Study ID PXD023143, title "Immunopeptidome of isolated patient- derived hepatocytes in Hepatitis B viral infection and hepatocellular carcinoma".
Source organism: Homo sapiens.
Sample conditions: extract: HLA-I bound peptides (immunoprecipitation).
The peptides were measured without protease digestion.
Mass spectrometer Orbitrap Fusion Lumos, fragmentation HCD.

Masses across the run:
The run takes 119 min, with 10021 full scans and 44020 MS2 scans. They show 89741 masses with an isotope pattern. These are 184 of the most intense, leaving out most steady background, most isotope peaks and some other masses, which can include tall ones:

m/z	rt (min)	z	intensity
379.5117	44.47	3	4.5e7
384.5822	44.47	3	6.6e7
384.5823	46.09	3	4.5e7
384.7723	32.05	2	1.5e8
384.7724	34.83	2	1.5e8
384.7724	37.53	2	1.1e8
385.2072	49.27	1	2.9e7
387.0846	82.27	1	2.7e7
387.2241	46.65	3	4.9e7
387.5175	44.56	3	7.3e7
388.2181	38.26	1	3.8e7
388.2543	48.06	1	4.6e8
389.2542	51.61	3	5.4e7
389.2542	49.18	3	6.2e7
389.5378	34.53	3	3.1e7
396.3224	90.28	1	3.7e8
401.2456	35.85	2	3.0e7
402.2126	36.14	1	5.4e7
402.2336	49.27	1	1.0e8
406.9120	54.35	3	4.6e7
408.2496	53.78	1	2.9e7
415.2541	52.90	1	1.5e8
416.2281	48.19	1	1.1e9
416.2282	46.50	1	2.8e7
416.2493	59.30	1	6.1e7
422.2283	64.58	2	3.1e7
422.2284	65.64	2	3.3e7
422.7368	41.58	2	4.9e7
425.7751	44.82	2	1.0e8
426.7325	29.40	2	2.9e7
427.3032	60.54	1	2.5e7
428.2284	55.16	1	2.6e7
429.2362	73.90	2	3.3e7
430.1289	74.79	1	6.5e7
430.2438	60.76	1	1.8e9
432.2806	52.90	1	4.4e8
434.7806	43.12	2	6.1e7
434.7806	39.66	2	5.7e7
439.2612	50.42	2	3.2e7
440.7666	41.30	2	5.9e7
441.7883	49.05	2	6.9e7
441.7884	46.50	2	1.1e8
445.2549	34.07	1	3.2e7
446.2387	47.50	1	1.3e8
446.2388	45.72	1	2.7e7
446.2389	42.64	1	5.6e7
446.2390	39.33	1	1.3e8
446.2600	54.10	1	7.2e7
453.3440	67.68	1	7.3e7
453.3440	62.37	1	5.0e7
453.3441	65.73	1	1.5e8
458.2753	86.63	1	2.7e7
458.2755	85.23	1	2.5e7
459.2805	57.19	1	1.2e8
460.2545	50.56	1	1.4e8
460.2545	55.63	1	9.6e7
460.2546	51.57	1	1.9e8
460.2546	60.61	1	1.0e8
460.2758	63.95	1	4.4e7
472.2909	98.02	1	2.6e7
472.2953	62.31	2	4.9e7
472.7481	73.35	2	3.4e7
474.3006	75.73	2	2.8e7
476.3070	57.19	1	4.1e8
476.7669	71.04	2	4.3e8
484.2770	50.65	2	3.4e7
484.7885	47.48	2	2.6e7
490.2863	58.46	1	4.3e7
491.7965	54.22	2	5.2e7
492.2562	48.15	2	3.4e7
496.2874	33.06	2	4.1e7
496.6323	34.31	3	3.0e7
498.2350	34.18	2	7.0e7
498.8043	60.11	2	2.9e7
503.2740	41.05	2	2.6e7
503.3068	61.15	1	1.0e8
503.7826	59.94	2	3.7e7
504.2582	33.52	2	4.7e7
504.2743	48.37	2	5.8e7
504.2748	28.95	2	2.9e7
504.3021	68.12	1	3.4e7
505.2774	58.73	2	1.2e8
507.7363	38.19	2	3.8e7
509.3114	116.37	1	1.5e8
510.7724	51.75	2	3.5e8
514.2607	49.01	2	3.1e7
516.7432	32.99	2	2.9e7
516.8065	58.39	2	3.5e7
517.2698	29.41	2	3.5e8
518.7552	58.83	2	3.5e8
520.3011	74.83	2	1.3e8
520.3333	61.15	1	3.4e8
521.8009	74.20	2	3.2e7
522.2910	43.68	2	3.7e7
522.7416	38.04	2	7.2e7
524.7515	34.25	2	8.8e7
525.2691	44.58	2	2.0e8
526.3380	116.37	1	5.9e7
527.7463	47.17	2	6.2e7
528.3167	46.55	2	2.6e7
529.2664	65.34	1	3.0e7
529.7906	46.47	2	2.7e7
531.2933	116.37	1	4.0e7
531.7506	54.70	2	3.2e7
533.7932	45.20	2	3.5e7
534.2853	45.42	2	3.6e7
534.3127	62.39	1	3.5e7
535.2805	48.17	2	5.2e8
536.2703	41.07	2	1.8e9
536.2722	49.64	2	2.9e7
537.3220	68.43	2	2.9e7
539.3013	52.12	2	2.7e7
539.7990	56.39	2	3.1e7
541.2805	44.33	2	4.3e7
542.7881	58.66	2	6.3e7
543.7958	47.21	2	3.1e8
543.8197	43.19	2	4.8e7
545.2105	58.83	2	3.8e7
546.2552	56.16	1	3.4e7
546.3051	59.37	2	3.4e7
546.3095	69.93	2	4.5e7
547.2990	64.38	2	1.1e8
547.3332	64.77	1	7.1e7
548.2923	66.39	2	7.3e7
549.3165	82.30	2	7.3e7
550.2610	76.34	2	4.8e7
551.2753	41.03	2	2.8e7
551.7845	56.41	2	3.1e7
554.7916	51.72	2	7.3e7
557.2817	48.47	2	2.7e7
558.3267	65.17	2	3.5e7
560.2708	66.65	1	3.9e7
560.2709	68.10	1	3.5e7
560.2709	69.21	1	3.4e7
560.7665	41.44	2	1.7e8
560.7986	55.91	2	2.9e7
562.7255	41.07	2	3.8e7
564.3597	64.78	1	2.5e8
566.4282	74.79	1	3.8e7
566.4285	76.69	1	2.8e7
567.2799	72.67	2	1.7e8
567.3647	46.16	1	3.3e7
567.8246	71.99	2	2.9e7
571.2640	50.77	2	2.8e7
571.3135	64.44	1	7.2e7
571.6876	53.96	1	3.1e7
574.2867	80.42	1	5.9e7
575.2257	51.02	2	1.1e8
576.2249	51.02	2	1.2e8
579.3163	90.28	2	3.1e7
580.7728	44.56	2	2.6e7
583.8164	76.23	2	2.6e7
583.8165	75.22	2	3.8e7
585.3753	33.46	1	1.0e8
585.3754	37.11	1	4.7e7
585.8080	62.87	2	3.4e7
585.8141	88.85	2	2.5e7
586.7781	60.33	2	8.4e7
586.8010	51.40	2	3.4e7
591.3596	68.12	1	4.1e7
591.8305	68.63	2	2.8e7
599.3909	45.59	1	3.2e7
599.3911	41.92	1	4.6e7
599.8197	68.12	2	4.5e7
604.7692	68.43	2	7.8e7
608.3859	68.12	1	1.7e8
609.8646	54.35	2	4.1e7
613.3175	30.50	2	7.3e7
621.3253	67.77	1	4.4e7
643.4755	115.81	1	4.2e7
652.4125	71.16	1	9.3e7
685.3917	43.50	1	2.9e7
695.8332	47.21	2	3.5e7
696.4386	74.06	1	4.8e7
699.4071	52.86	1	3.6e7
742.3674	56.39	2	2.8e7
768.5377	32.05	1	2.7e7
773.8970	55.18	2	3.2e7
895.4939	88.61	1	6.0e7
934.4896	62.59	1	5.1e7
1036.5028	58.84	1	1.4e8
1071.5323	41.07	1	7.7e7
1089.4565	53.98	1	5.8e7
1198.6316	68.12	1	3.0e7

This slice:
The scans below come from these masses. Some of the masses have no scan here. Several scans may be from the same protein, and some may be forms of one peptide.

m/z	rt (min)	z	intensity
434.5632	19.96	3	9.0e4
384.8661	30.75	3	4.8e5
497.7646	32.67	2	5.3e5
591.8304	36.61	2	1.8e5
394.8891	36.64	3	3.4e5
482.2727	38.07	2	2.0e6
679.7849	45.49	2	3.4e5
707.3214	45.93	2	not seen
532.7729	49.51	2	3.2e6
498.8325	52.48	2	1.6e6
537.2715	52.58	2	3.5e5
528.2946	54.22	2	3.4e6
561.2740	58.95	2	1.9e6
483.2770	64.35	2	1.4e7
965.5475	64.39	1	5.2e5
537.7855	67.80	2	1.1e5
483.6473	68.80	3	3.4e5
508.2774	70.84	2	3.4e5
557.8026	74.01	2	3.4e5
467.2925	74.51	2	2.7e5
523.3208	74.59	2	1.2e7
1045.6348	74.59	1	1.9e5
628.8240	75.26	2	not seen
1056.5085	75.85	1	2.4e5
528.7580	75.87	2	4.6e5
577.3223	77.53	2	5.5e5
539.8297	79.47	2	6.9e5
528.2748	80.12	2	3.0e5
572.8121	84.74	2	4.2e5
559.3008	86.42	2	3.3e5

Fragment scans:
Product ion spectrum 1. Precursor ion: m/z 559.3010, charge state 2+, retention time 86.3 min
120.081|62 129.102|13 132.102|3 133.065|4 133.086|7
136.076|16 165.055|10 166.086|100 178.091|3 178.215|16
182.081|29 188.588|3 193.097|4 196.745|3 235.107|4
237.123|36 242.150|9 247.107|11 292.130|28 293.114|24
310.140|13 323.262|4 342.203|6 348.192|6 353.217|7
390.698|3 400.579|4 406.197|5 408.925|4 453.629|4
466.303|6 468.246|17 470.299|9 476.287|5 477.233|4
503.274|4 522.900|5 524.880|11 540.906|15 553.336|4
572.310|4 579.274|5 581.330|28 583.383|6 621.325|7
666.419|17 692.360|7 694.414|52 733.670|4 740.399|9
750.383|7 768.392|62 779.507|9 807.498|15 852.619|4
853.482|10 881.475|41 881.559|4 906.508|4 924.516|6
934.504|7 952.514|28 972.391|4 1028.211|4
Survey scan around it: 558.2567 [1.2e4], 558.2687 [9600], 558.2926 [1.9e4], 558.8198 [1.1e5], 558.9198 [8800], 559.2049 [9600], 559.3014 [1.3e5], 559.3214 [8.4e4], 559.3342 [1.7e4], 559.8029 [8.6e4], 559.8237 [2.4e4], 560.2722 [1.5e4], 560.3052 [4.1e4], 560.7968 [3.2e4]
Leading candidate: KYLESFLAF
Conf.: 0.95
Peak identities: imm(F) = 120.081, imm(Y) = 136.076, y1 = 166.086, SF internal = 235.107, y2 = 237.123, SFL internal = 348.192, YLE internal = 406.197, b8-NH3++ = 468.246, LESF internal = 477.233, b5 = 621.325, a6 = 740.399, b6-H2O = 750.383, b6 = 768.392, a7 = 853.482, b7 = 881.475, a8 = 924.516, b8-H2O = 934.504, b8 = 952.514

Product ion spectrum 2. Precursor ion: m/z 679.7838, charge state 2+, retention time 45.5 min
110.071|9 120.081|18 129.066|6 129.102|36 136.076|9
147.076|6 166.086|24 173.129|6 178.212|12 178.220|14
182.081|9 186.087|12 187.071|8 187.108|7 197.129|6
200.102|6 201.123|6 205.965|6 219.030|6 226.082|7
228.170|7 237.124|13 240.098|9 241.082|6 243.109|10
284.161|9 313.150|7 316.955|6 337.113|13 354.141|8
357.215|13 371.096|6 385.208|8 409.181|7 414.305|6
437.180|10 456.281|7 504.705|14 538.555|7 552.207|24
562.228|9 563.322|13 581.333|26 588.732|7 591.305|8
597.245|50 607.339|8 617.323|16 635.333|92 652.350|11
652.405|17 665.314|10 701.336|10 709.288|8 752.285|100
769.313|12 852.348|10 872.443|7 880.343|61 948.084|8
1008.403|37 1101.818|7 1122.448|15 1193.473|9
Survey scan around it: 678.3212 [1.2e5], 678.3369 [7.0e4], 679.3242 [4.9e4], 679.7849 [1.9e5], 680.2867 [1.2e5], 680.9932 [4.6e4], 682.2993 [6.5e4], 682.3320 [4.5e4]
Leading candidate: no peptide assigned

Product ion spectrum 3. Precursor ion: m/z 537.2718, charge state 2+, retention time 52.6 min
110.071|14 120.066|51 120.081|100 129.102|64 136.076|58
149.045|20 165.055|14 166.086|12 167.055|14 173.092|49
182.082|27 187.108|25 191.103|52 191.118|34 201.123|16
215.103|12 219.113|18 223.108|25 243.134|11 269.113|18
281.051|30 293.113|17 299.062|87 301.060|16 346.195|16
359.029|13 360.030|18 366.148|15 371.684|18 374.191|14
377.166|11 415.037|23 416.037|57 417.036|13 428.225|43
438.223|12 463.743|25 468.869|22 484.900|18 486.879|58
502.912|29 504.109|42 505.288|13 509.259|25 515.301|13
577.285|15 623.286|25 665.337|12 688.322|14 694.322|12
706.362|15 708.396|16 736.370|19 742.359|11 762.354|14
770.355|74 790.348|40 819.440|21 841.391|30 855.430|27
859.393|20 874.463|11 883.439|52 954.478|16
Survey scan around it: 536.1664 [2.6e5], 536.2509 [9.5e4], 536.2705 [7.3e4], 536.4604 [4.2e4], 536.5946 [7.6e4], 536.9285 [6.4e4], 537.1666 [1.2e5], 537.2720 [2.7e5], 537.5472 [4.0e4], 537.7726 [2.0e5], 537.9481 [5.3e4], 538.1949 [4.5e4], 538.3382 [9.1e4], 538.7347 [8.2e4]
Leading candidate: FAM[Oxidation]KEFIAT
Conf.: 0.99
Peak identities: y1 = 120.066, imm(F) = 120.081, y2-H2O = 173.092, y2 = 191.103, a2 = 191.118, b2 = 219.113, b3 = 366.148, b6-NH3++ = 377.166, b5 = 623.286, b6-CH4SO = 706.362, y6 = 708.396, a6 = 742.359, b6 = 770.355, b7-CH4SO = 819.440, y7 = 855.430, b7 = 883.439, b8 = 954.478

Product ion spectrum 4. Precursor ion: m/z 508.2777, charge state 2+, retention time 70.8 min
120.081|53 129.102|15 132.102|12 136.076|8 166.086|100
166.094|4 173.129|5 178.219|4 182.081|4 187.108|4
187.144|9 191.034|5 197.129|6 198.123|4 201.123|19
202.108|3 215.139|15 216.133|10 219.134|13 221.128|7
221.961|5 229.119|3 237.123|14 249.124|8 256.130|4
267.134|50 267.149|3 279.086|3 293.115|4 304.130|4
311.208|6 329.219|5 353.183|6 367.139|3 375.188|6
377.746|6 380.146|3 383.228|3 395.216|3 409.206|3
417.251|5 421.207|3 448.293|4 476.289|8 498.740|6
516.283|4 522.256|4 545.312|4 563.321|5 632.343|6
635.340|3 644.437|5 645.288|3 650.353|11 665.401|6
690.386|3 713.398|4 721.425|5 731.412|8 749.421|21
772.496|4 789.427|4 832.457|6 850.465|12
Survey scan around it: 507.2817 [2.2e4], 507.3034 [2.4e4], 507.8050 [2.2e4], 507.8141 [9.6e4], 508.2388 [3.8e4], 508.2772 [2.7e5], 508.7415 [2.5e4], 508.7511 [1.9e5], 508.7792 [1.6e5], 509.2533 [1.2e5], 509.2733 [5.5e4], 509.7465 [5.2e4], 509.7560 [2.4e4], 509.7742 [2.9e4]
Leading candidate: SKLFSSVTF
Conf.: 0.99
Peak identities: imm(F) = 120.081, y1 = 166.086, VT-CO internal = 173.129, SV internal = 187.108, b2-H2O = 198.123, VT internal = 201.123, b2 = 216.133, y2-H2O = 249.124, y2 = 267.134, b3-H2O = 311.208, b3 = 329.219, SSVT internal = 375.188, FSSV internal = 421.207, a4 = 448.293, b4 = 476.289, y5-H2O = 522.256, b5-H2O = 545.312, b5 = 563.321, b6-H2O = 632.343, b6 = 650.353, a7 = 721.425, b7-H2O = 731.412, b7 = 749.421, b8-H2O = 832.457, b8 = 850.465

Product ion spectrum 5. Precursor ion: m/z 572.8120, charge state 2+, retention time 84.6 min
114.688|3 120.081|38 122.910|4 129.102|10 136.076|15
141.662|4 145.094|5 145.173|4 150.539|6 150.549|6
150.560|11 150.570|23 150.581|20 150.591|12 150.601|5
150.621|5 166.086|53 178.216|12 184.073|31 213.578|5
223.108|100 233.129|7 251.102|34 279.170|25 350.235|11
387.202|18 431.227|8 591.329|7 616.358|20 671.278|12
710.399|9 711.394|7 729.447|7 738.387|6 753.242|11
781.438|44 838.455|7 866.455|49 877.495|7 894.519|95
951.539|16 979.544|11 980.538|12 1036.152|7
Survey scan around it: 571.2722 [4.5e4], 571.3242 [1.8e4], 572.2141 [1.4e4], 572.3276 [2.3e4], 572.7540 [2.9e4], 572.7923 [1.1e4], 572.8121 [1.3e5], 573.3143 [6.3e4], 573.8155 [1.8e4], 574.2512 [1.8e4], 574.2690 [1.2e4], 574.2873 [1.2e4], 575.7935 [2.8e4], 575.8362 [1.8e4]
Leading candidate: SYLARFQLF
Conf.: 0.99
Peak identities: imm(F) = 120.081, imm(Y) = 136.076, y1 = 166.086, a2 = 223.108, b2 = 251.102, y2 = 279.170, b5 = 591.329, y5 = 710.399, b6 = 738.387, y6 = 781.438, a7 = 838.455, b7 = 866.455, y7-NH3 = 877.495, y7 = 894.519, a8 = 951.539, b8 = 979.544

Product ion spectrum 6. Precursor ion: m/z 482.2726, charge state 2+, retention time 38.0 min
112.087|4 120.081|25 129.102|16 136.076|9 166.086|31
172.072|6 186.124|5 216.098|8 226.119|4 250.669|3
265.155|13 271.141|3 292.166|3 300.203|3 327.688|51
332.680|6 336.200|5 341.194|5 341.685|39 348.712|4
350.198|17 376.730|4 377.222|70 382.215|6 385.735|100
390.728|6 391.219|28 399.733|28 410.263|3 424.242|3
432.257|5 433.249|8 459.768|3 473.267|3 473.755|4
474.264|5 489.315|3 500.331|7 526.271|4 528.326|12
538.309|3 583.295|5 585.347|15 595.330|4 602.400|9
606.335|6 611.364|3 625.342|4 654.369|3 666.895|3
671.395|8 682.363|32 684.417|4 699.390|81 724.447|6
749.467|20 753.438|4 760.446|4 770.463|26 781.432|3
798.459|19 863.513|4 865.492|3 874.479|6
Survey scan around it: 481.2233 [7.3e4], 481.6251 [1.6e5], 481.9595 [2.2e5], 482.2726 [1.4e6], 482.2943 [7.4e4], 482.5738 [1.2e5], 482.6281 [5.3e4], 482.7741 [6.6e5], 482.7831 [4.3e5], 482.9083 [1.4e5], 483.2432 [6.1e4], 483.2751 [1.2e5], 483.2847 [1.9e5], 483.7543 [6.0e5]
Leading candidate: RKSGVGNVF
Conf.: 0.80
Peak identities: imm(R-NH3) = 112.087, imm(F) = 120.081, y1 = 166.086, GN internal = 172.072, y2 = 265.155, VGN internal = 271.141, b7-H2O++ = 341.194, b7-NH3++ = 341.685, b7++ = 350.198, b8-H2O++ = 390.728, b8-NH3++ = 391.219, b8++ = 399.733, p-H2O++ = 473.267, p-NH3++ = 473.755, a5 = 500.331, b5 = 528.326, b6 = 585.347, a7 = 671.395, b7-NH3 = 682.363, b7 = 699.390, a8 = 770.463, b8-NH3 = 781.432, b8 = 798.459
Further peaks fit a co-eluting peptide: TNFLRKSV [z=2] - b2 = 216.098, y4 = 489.315, y5 = 602.400, y6 = 749.467, b6 = 760.446, y7 = 863.513

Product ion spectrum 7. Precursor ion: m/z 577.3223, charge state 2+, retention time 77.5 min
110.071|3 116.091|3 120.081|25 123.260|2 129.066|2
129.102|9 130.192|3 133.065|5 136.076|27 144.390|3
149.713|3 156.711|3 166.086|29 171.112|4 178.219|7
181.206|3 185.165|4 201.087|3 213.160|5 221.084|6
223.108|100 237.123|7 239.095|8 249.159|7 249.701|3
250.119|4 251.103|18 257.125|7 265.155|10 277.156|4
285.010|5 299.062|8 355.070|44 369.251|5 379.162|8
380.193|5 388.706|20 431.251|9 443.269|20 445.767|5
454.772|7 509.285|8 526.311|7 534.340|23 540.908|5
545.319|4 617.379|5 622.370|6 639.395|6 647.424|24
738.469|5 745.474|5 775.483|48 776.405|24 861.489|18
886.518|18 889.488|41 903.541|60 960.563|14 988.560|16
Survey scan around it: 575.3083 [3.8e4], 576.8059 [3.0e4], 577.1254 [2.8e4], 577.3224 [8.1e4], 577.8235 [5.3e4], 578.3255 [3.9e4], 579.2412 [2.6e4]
Leading candidate: SYQQLRLVF
Conf.: 0.99
Peak identities: imm(F) = 120.081, imm(Y) = 136.076, y1 = 166.086, LV-CO internal = 185.165, LV internal = 213.160, a2 = 223.108, b2 = 251.103, QQ internal = 257.125, y2 = 265.155, b3 = 379.162, b6-NH3++ = 380.193, b6++ = 388.706, QQLR internal = 526.311, y4 = 534.340, y5 = 647.424, y6 = 775.483, b6 = 776.405, a7 = 861.489, y7-NH3 = 886.518, b7 = 889.488, y7 = 903.541, a8 = 960.563, b8 = 988.560

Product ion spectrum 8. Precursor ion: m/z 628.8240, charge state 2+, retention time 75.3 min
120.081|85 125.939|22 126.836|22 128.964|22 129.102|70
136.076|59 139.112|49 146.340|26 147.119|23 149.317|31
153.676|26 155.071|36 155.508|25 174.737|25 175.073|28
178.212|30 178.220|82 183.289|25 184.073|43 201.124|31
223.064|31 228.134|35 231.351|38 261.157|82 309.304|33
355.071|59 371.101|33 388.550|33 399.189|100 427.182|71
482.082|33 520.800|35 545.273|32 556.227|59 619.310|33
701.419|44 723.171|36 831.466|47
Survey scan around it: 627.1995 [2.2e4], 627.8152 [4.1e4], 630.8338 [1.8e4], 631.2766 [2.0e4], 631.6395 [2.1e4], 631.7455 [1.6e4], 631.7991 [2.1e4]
Leading candidate: unidentified

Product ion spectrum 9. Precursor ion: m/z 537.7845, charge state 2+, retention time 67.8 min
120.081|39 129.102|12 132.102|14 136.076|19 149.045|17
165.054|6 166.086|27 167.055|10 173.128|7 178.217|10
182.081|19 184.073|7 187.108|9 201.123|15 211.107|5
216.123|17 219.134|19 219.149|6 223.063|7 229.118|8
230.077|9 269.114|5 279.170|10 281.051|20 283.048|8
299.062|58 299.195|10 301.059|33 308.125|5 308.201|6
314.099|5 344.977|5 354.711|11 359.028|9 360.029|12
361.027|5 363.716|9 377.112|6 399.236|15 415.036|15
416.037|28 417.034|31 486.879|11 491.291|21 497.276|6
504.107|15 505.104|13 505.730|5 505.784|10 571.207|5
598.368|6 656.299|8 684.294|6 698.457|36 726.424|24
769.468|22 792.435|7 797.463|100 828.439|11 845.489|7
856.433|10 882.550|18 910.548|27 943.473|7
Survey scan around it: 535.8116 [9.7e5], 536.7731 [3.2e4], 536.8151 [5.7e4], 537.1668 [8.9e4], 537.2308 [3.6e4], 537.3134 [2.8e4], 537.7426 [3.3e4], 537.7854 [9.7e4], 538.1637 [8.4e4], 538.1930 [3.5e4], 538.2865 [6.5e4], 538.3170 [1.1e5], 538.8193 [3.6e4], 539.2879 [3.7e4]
Leading candidate: DNM[Oxidation]PRILSL
Conf.: 0.90
Peak identities: y1 = 132.102, y2-H2O = 201.123, y2 = 219.134, b2 = 230.077, b3 = 377.112, p-CH4SO++ = 505.784, y6 = 698.457, b7-CH4SO = 792.435, a7 = 828.439, y7 = 845.489, b7 = 856.433, b8 = 943.473

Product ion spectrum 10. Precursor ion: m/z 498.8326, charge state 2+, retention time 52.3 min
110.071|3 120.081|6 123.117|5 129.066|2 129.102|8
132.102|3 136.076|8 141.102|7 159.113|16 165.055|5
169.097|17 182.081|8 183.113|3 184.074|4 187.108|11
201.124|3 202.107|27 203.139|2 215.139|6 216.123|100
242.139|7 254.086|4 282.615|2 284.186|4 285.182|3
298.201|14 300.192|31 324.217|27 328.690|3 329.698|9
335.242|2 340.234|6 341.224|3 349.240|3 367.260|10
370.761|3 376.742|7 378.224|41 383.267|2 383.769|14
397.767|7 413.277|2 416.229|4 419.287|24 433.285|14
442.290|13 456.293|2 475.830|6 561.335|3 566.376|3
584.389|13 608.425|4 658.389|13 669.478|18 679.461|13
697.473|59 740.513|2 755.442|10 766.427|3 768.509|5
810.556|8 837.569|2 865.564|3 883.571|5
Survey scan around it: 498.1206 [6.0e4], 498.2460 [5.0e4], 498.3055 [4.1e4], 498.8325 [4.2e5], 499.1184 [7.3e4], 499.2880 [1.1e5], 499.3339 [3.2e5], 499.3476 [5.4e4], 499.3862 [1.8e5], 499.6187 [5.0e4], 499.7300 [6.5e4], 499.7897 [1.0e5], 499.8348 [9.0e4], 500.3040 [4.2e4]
Leading candidate: SVIRKIPAL
Conf.: 0.95
Other contenders: LSVIRKIPA - 0.05
More than one sequence is compatible with the scan.
Peak identities, assuming the first: y1 = 132.102, a2 = 159.113, b2-H2O = 169.097, b2 = 187.108, y2 = 203.139, b5-NH3++ = 284.186, b3 = 300.192, b6-H2O++ = 340.234, b6++ = 349.240, b7++ = 397.767, y4 = 413.277, b8++ = 433.285, b4 = 456.293, b5-H2O = 566.376, b5 = 584.389, a6 = 669.478, b6-H2O = 679.461, b6 = 697.473, y7 = 810.556, a8 = 837.569, b8 = 865.564

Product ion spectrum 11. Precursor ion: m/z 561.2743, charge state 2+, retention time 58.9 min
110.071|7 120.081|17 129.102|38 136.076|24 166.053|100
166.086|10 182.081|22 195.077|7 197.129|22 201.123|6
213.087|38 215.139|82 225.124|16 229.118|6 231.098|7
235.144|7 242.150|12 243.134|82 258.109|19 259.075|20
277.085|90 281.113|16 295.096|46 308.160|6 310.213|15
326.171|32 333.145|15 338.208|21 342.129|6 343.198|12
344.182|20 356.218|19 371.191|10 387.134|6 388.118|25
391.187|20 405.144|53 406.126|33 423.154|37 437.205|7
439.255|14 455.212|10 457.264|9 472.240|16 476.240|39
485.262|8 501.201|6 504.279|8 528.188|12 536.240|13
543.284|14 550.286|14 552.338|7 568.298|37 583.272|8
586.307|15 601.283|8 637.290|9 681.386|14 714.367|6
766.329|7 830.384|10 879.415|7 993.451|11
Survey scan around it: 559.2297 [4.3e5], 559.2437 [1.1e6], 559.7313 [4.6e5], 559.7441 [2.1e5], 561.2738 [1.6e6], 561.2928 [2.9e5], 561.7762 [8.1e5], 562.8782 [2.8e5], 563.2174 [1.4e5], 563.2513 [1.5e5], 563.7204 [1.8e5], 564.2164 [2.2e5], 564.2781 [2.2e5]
Leading candidate: ELIETIQEM[Oxidation]
Conf.: 0.99
Peak identities: y1 = 166.053, a2 = 215.139, b2-H2O = 225.124, y2-CH4SO = 231.098, IQ internal = 242.150, b2 = 243.134, QE internal = 258.109, y2-H2O = 277.085, y2 = 295.096, IET-H2O internal = 326.171, b3-H2O = 338.208, TIQ internal = 343.198, IET internal = 344.182, b3 = 356.218, IQE internal = 371.191, y3-H2O = 405.144, y3-NH3 = 406.126, y3 = 423.154, a4 = 457.264, y4-CH4SO = 472.240, b4 = 485.262, y4 = 536.240, b5-H2O = 568.298, b5 = 586.307, y5 = 637.290, b6-H2O = 681.386, y6 = 766.329, y7 = 879.415

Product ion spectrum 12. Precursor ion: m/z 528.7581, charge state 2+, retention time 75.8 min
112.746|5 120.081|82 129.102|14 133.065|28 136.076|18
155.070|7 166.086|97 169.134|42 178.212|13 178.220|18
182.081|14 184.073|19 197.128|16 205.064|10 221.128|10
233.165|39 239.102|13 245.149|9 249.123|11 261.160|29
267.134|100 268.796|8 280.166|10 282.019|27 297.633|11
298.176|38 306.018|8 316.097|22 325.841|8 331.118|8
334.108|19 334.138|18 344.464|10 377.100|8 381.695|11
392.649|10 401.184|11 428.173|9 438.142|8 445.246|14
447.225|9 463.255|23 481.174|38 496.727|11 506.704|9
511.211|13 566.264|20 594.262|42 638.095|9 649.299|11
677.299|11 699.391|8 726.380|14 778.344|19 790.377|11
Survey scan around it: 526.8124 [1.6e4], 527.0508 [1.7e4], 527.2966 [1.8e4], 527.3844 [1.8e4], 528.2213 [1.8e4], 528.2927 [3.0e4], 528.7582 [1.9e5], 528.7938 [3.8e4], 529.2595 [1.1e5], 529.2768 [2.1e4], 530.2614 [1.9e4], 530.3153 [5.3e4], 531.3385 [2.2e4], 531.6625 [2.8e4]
Leading candidate: IFEGM[Oxidation]PVTF
Conf.: 0.99
Peak identities: imm(F) = 120.081, y1 = 166.086, PV-CO internal = 169.134, PV internal = 197.128, GM[Oxidation] internal = 205.064, a2 = 233.165, y2-H2O = 249.123, b2 = 261.160, y2 = 267.134, PVT-H2O internal = 280.166, PVT internal = 298.176, EGM[Oxidation]-H2O internal = 316.097, EGM[Oxidation] internal = 334.108, FEG internal = 334.138, GM[Oxidation]PV internal = 401.184, y4-H2O = 445.246, b4 = 447.225, y4 = 463.255, FEGM[Oxidation] internal = 481.174, a5 = 566.264, b5 = 594.262, y6-H2O = 649.299, b7-CH4SO = 726.380, y7-H2O = 778.344, b7 = 790.377

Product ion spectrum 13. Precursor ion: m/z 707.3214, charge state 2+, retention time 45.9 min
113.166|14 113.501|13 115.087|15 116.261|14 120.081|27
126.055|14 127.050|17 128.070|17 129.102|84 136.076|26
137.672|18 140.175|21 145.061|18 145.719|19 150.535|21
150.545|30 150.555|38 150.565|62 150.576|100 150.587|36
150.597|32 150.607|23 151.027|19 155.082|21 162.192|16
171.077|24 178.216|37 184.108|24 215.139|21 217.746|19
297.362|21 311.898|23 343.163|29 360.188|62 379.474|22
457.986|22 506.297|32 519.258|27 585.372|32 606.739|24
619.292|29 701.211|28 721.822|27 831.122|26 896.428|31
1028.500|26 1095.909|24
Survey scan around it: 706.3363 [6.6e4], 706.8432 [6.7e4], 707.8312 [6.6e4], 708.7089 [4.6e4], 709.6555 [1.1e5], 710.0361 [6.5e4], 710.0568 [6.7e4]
Leading candidate: no peptide assigned

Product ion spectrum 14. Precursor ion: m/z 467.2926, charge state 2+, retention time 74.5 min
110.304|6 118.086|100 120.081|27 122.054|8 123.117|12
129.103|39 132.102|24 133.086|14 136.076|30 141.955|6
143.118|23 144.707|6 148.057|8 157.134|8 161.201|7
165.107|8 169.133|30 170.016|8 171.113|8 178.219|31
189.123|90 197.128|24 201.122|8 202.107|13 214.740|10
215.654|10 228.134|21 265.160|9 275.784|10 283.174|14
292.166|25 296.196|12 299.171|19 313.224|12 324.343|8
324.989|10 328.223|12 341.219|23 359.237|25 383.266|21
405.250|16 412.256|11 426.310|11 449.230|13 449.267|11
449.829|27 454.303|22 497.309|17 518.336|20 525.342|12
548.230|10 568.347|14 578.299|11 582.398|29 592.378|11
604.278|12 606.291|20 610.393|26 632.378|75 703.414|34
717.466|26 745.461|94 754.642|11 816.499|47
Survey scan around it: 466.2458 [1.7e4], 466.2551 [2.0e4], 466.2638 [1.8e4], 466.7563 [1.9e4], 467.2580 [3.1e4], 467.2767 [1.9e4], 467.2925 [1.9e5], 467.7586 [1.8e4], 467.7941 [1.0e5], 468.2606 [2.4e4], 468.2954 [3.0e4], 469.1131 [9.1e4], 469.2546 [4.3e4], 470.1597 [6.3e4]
Leading candidate: YKLLGGLAV
Conf.: 0.95
Peak identities: y1 = 118.086, imm(Y) = 136.076, y2-H2O = 171.113, y2 = 189.123, LGG internal = 228.134, b2 = 292.166, GGLA internal = 299.171, y4-H2O = 341.219, b3 = 405.250, b4 = 518.336, b6 = 632.378, a7 = 717.466, b7 = 745.461, b8 = 816.499

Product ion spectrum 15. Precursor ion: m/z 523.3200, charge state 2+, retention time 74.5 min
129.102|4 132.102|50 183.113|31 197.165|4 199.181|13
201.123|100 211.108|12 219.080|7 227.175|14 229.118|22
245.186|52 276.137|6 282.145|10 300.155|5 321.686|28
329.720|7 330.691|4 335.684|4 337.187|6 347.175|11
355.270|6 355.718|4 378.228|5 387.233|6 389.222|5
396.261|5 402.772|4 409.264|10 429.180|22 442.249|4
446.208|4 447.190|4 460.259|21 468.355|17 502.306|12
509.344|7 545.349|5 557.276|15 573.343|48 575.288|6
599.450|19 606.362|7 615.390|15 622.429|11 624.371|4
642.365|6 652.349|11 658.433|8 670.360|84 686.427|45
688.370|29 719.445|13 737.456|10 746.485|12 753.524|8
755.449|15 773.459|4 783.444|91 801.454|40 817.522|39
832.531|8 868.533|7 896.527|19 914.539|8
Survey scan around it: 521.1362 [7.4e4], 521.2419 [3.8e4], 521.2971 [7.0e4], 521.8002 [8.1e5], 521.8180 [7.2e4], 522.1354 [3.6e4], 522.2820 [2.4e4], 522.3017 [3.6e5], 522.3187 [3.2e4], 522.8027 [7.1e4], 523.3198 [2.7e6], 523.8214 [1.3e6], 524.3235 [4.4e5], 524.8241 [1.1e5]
Leading candidate: EVAM[Oxidation]KILLL
Conf.: 0.99
Peak identities: y1 = 132.102, a2 = 201.123, b2-H2O = 211.108, AM[Oxidation] internal = 219.080, y2-H2O = 227.175, b2 = 229.118, y2 = 245.186, M[Oxidation]K internal = 276.137, b3-H2O = 282.145, b3 = 300.155, b6-H2O++ = 335.684, AM[Oxidation]K internal = 347.175, KIL internal = 355.270, M[Oxidation]KI internal = 389.222, y7++ = 409.264, b4-H2O = 429.180, b4 = 447.190, AM[Oxidation]KI internal = 460.259, KILL internal = 468.355, M[Oxidation]KIL internal = 502.306, b5-H2O = 557.276, b5 = 575.288, y5 = 599.450, b6-CH4SO = 624.371, b6-H2O = 670.360, b6 = 688.370, b7-CH4SO = 737.456, y6 = 746.485, y7-CH4SO = 753.524, a7 = 773.459, b7-H2O = 783.444, b7 = 801.454, y7 = 817.522, b8-H2O = 896.527, b8 = 914.539

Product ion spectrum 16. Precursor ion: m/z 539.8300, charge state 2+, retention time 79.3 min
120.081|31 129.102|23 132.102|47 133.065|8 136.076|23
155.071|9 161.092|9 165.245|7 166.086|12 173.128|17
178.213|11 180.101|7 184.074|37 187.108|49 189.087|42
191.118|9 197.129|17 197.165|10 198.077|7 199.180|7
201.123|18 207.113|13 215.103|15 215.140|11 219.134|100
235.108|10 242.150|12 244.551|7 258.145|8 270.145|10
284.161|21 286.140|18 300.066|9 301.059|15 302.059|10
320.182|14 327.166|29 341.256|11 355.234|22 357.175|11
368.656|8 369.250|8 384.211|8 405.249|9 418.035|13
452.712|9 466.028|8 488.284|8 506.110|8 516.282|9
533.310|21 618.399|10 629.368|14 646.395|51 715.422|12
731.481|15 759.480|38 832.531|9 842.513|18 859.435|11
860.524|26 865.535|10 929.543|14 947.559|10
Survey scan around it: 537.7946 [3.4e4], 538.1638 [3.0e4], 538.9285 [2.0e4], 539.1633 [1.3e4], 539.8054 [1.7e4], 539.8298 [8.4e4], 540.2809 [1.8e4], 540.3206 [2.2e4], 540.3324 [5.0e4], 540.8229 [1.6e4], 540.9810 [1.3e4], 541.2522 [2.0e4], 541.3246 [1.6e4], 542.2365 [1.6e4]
Leading candidate: KYLQILTSL
Conf.: 0.99
Peak identities: y1 = 132.102, imm(Y) = 136.076, y2-H2O = 201.123, y2 = 219.134, y3 = 320.182, LQI internal = 355.234, b3 = 405.249, b4-NH3 = 516.282, b4 = 533.310, a5 = 618.399, b5-NH3 = 629.368, b5 = 646.395, a6 = 731.481, b6 = 759.480, a7 = 832.531, b7-H2O = 842.513, b7 = 860.524, b8-H2O = 929.543, b8 = 947.559

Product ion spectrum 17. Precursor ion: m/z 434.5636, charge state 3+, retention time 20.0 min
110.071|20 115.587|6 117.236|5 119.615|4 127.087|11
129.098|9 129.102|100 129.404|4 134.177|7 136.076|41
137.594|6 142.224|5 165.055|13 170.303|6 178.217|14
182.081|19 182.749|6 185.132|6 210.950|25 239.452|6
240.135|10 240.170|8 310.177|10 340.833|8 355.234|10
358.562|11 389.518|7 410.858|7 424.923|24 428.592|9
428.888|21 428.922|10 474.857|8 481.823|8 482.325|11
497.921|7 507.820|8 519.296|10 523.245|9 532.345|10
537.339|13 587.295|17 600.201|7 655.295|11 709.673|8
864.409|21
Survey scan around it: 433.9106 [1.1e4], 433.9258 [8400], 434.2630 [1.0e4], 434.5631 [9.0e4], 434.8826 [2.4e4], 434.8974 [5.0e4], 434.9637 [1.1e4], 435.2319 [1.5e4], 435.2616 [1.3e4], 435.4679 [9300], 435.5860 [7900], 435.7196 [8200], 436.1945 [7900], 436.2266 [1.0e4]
Leading candidate: KKFDKESEKY
Conf.: 0.99
Peak identities: b2++ = 129.102, imm(Y) = 136.076, y1 = 182.081, b2-NH3 = 240.170, y2 = 310.177, p-NH3+++ = 428.888, b4 = 519.296, y8++ = 523.245, y9++ = 587.295, y5 = 655.295

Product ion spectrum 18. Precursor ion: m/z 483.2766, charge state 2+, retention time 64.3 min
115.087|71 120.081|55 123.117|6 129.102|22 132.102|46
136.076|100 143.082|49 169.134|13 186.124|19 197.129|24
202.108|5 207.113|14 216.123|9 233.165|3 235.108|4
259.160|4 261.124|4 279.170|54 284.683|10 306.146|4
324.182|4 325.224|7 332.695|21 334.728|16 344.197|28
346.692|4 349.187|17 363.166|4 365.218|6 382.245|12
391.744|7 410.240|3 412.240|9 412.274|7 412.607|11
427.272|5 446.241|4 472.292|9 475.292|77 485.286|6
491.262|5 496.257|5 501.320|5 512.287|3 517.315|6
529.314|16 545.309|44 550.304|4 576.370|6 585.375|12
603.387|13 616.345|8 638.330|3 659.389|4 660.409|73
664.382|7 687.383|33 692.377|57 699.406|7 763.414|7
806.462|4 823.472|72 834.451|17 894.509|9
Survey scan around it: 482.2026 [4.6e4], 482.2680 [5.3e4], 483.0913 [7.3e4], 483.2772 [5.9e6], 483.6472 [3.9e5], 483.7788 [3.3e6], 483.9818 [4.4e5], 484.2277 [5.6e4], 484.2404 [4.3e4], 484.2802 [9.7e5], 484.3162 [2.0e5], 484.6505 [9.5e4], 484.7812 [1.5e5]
Leading candidate: AAYGKPVFL
Conf.: 0.99
Peak identities: a2 = 115.087, imm(F) = 120.081, y1 = 132.102, imm(Y) = 136.076, b2 = 143.082, PV-CO internal = 169.134, GK internal = 186.124, PV internal = 197.129, AY-CO internal = 207.113, AY internal = 235.108, y2 = 279.170, b3 = 306.146, KPV internal = 325.224, b7++ = 344.197, YGK internal = 349.187, b4 = 363.166, GKPV internal = 382.245, y7++ = 412.240, YGKP internal = 446.241, KPVF internal = 472.292, y4 = 475.292, b5 = 491.262, y5 = 603.387, a7 = 659.389, y6 = 660.409, b7 = 687.383, a8 = 806.462, y7 = 823.472, b8 = 834.451, y8 = 894.509

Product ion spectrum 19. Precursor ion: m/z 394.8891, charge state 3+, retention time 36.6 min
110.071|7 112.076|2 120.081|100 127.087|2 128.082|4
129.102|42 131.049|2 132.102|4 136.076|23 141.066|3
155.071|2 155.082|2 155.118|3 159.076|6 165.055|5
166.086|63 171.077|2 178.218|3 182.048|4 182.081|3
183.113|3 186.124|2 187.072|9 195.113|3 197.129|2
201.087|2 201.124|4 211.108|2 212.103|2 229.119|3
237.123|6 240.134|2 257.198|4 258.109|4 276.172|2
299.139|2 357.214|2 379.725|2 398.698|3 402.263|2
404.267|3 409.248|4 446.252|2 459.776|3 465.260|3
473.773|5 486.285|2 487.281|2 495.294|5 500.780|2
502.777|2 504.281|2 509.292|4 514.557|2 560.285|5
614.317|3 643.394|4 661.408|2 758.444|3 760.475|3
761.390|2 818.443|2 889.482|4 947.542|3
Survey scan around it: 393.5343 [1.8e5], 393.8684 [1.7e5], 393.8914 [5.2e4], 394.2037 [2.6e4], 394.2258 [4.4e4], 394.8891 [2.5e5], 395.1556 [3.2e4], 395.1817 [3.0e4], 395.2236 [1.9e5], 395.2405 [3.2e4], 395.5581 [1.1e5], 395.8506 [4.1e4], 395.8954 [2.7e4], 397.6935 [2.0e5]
Leading candidate: KKFKEVGEAF
Conf.: 0.99
Peak identities: imm(F) = 120.081, b2++ = 129.102, GE-CO internal = 159.076, y1 = 166.086, GE internal = 187.072, EA internal = 201.087, EV-CO internal = 201.124, EV-H2O internal = 211.108, EV internal = 229.119, y2 = 237.123, b2 = 257.198, GEA internal = 258.109, KF internal = 276.172, KEV internal = 357.214, b3 = 404.267, b7++ = 409.248, b8-NH3++ = 465.260, b8++ = 473.773, b9-NH3++ = 500.780, FKEV internal = 504.281, b9++ = 509.292, b5-H2O = 643.394, b5 = 661.408, b6 = 760.475, y7-H2O = 761.390

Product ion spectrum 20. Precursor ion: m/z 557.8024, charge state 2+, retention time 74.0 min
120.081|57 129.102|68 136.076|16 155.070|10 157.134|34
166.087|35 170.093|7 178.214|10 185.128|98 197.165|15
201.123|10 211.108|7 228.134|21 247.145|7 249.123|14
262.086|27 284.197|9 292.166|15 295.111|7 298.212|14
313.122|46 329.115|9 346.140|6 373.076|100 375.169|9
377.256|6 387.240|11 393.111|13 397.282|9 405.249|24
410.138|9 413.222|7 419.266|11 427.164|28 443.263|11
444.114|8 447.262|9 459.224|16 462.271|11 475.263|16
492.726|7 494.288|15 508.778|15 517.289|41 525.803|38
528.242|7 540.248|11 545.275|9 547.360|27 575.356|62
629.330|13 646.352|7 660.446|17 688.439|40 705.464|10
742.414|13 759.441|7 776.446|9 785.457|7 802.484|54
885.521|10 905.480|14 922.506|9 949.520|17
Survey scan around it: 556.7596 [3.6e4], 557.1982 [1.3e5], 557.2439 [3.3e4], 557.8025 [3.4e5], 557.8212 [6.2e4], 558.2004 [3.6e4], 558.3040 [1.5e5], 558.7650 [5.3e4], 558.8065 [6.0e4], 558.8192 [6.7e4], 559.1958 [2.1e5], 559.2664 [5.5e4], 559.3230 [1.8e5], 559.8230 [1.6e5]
Leading candidate: KYLGIINM[Oxidation]F
Conf.: 0.99
Peak identities: imm(F) = 120.081, imm(Y) = 136.076, y1 = 166.087, y2-CH4SO = 249.123, LGI internal = 284.197, b2 = 292.166, y2-H2O = 295.111, y2 = 313.122, INM[Oxidation] internal = 375.169, a3 = 377.256, b3-H2O = 387.240, LGII internal = 397.282, b3 = 405.249, y3-NH3 = 410.138, y3 = 427.164, YLGI internal = 447.262, b4 = 462.271, b8++ = 475.263, p-CH4SO++ = 525.803, y4 = 540.248, a5 = 547.360, b5 = 575.356, y6-CH4SO = 646.352, a6 = 660.446, b6 = 688.439, y7-CH4SO = 759.441, b7-NH3 = 785.457, b7 = 802.484, b8-CH4SO = 885.521, y8-CH4SO = 922.506, b8 = 949.520

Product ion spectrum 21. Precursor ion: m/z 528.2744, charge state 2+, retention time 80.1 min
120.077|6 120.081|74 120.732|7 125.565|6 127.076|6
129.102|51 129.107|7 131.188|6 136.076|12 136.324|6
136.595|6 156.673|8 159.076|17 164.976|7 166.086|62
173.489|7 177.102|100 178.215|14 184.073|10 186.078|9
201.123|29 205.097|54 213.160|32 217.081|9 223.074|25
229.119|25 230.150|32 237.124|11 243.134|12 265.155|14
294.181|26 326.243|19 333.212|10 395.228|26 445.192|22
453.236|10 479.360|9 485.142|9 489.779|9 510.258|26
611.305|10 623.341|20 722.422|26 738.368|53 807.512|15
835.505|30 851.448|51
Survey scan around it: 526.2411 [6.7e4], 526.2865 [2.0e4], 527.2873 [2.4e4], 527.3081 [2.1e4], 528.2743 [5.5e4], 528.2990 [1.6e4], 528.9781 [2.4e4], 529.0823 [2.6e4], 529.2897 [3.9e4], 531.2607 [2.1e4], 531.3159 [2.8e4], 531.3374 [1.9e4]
Leading candidate: GFLDIDTKF
Conf.: 0.99
Peak identities: imm(F) = 120.081, y1 = 166.086, a2 = 177.102, LD-CO internal = 201.123, b2 = 205.097, DT internal = 217.081, LD internal = 229.119, TK internal = 230.150, y2 = 294.181, y3 = 395.228, DIDT internal = 445.192, y4 = 510.258, y5 = 623.341, y6 = 738.368, y7 = 851.448

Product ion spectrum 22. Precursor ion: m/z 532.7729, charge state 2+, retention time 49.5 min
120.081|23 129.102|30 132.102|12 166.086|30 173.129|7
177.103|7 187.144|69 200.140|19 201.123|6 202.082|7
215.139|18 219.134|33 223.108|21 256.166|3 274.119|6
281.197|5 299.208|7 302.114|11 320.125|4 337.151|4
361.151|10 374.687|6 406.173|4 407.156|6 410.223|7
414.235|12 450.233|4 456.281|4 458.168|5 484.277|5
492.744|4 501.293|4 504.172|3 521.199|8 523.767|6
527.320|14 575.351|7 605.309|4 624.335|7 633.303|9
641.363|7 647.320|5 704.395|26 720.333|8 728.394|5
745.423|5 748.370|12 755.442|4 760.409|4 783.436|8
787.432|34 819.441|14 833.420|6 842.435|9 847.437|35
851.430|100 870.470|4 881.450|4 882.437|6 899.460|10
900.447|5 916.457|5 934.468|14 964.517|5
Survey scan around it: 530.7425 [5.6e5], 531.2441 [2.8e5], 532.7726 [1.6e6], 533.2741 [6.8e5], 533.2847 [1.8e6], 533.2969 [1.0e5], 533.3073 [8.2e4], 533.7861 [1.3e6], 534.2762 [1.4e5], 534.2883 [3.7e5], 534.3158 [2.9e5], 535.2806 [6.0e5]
Leading candidate: AKVDLNSNGF
Conf.: 0.99
Peak identities: imm(F) = 120.081, y1 = 166.086, b2 = 200.140, y2 = 223.108, b3-H2O = 281.197, b3 = 299.208, y3-NH3 = 320.125, y3 = 337.151, y4-H2O = 406.173, y4-NH3 = 407.156, b4 = 414.235, b9++ = 450.233, KVDL internal = 456.281, y5-NH3 = 521.199, p-H2O++ = 523.767, b5 = 527.320, b6-NH3 = 624.335, y6-H2O = 633.303, b6 = 641.363, b7 = 728.394, b8 = 842.435, b9-H2O = 881.450, b9-NH3 = 882.437, b9 = 899.460
Further peaks fit a co-eluting peptide: TLM[Oxidation]ERTVSL [z=2] - y1 = 132.102, b2 = 215.139, y2 = 219.134, y5 = 575.351, b5 = 647.320, y6 = 704.395, b6 = 748.370, b7 = 847.437, y7 = 851.430, b8 = 934.468, y8 = 964.517

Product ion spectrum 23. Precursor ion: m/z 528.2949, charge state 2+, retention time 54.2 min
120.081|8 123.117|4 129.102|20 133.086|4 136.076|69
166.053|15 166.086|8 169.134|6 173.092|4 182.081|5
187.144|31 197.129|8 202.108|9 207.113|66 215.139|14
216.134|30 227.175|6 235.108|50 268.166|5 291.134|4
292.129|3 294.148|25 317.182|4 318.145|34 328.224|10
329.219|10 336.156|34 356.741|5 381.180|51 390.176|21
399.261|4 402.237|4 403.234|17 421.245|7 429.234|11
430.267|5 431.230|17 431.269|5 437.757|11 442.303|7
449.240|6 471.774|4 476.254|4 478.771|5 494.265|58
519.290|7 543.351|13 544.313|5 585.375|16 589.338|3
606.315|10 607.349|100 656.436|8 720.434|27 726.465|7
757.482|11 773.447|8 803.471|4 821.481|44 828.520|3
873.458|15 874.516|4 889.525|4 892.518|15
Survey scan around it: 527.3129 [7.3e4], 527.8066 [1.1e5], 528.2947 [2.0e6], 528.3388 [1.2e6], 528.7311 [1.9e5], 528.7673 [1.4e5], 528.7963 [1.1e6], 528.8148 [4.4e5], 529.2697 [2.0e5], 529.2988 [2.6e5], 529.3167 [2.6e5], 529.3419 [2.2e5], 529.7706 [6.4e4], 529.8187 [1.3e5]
Leading candidate: YATIILSKM[Oxidation]
Conf.: 0.99
Peak identities: imm(Y) = 136.076, y1 = 166.053, AT internal = 173.092, TI-CO internal = 187.144, TI-H2O internal = 197.129, a2 = 207.113, TI internal = 215.139, SK internal = 216.134, II internal = 227.175, b2 = 235.108, y2 = 294.148, y3-CH4SO = 317.182, b3-H2O = 318.145, TII internal = 328.224, LSK internal = 329.219, b3 = 336.156, y3 = 381.180, ATII internal = 399.261, y7-H2O++ = 402.237, a4 = 421.245, y4-CH4SO = 430.267, b4-H2O = 431.230, y8-H2O++ = 437.757, ILSK internal = 442.303, b4 = 449.240, y4-H2O = 476.254, y4 = 494.265, p-H2O++ = 519.290, y5-CH4SO = 543.351, b5-H2O = 544.313, y5-H2O = 589.338, y5 = 607.349, y6-CH4SO = 656.436, y6 = 720.434, y7-CH4SO = 757.482, y7-H2O = 803.471, y7 = 821.481, y8-CH4SO = 828.520, y8-H2O = 874.516, y8 = 892.518

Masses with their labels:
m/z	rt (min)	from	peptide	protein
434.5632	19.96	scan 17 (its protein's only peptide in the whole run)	KKFDKESEKY	ARHGAP42 (rests on one peptide)
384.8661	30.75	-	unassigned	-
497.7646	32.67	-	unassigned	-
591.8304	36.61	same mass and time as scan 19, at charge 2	KKFKEVGEAF	DNAJC7
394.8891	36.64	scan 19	KKFKEVGEAF	DNAJC7
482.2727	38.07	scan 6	RKSGVGNVF (uncertain)	PABPC4 (or a close relative), if the peptide is right
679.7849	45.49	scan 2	unassigned	-
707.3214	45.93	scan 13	unassigned	-
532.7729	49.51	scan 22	AKVDLNSNGF	PLS3
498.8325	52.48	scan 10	SVIRKIPAL	CERT1
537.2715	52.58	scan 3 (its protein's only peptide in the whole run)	FAM[Oxidation]KEFIAT	IFT74 (rests on one peptide)
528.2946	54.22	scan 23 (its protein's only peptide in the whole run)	YATIILSKM[Oxidation]	MGST1 (rests on one peptide)
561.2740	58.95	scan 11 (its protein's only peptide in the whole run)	ELIETIQEM[Oxidation]	C20orf96 (rests on one peptide)
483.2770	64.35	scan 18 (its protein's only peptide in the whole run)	AAYGKPVFL	LCAT (rests on one peptide)
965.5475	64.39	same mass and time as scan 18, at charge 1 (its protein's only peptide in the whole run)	AAYGKPVFL	LCAT (rests on one peptide)
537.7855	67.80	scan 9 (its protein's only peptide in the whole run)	DNM[Oxidation]PRILSL	WDR91 (rests on one peptide)
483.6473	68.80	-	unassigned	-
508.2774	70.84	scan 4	SKLFSSVTF	XPO5
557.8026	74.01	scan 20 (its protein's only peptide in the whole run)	KYLGIINM[Oxidation]F	C2CD5 (rests on one peptide)
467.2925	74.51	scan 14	YKLLGGLAV	RPS3
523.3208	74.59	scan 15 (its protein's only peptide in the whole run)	EVAM[Oxidation]KILLL	SIGLEC16 (rests on one peptide)
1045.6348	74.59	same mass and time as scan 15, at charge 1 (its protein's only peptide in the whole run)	EVAM[Oxidation]KILLL	SIGLEC16 (rests on one peptide)
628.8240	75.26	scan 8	unassigned	-
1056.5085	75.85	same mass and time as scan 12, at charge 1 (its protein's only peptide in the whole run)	IFEGM[Oxidation]PVTF	PALLD (rests on one peptide)
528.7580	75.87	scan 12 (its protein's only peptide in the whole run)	IFEGM[Oxidation]PVTF	PALLD (rests on one peptide)
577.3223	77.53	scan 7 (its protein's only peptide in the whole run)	SYQQLRLVF	ANXA10 (rests on one peptide)
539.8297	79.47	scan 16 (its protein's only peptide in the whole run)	KYLQILTSL	TMEM104 (rests on one peptide)
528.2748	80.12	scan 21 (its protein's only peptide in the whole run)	GFLDIDTKF	SMG8 (rests on one peptide)
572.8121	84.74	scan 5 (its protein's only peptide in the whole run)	SYLARFQLF	FADS6 (rests on one peptide)
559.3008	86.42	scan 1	KYLESFLAF	XPO5

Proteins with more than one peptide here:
- Scans 1 and 4: 2 peptides of Exportin-5 (XPO5, Q9HAV4). These scans cover residues 351-359 and 575-583 of its 1204 residues.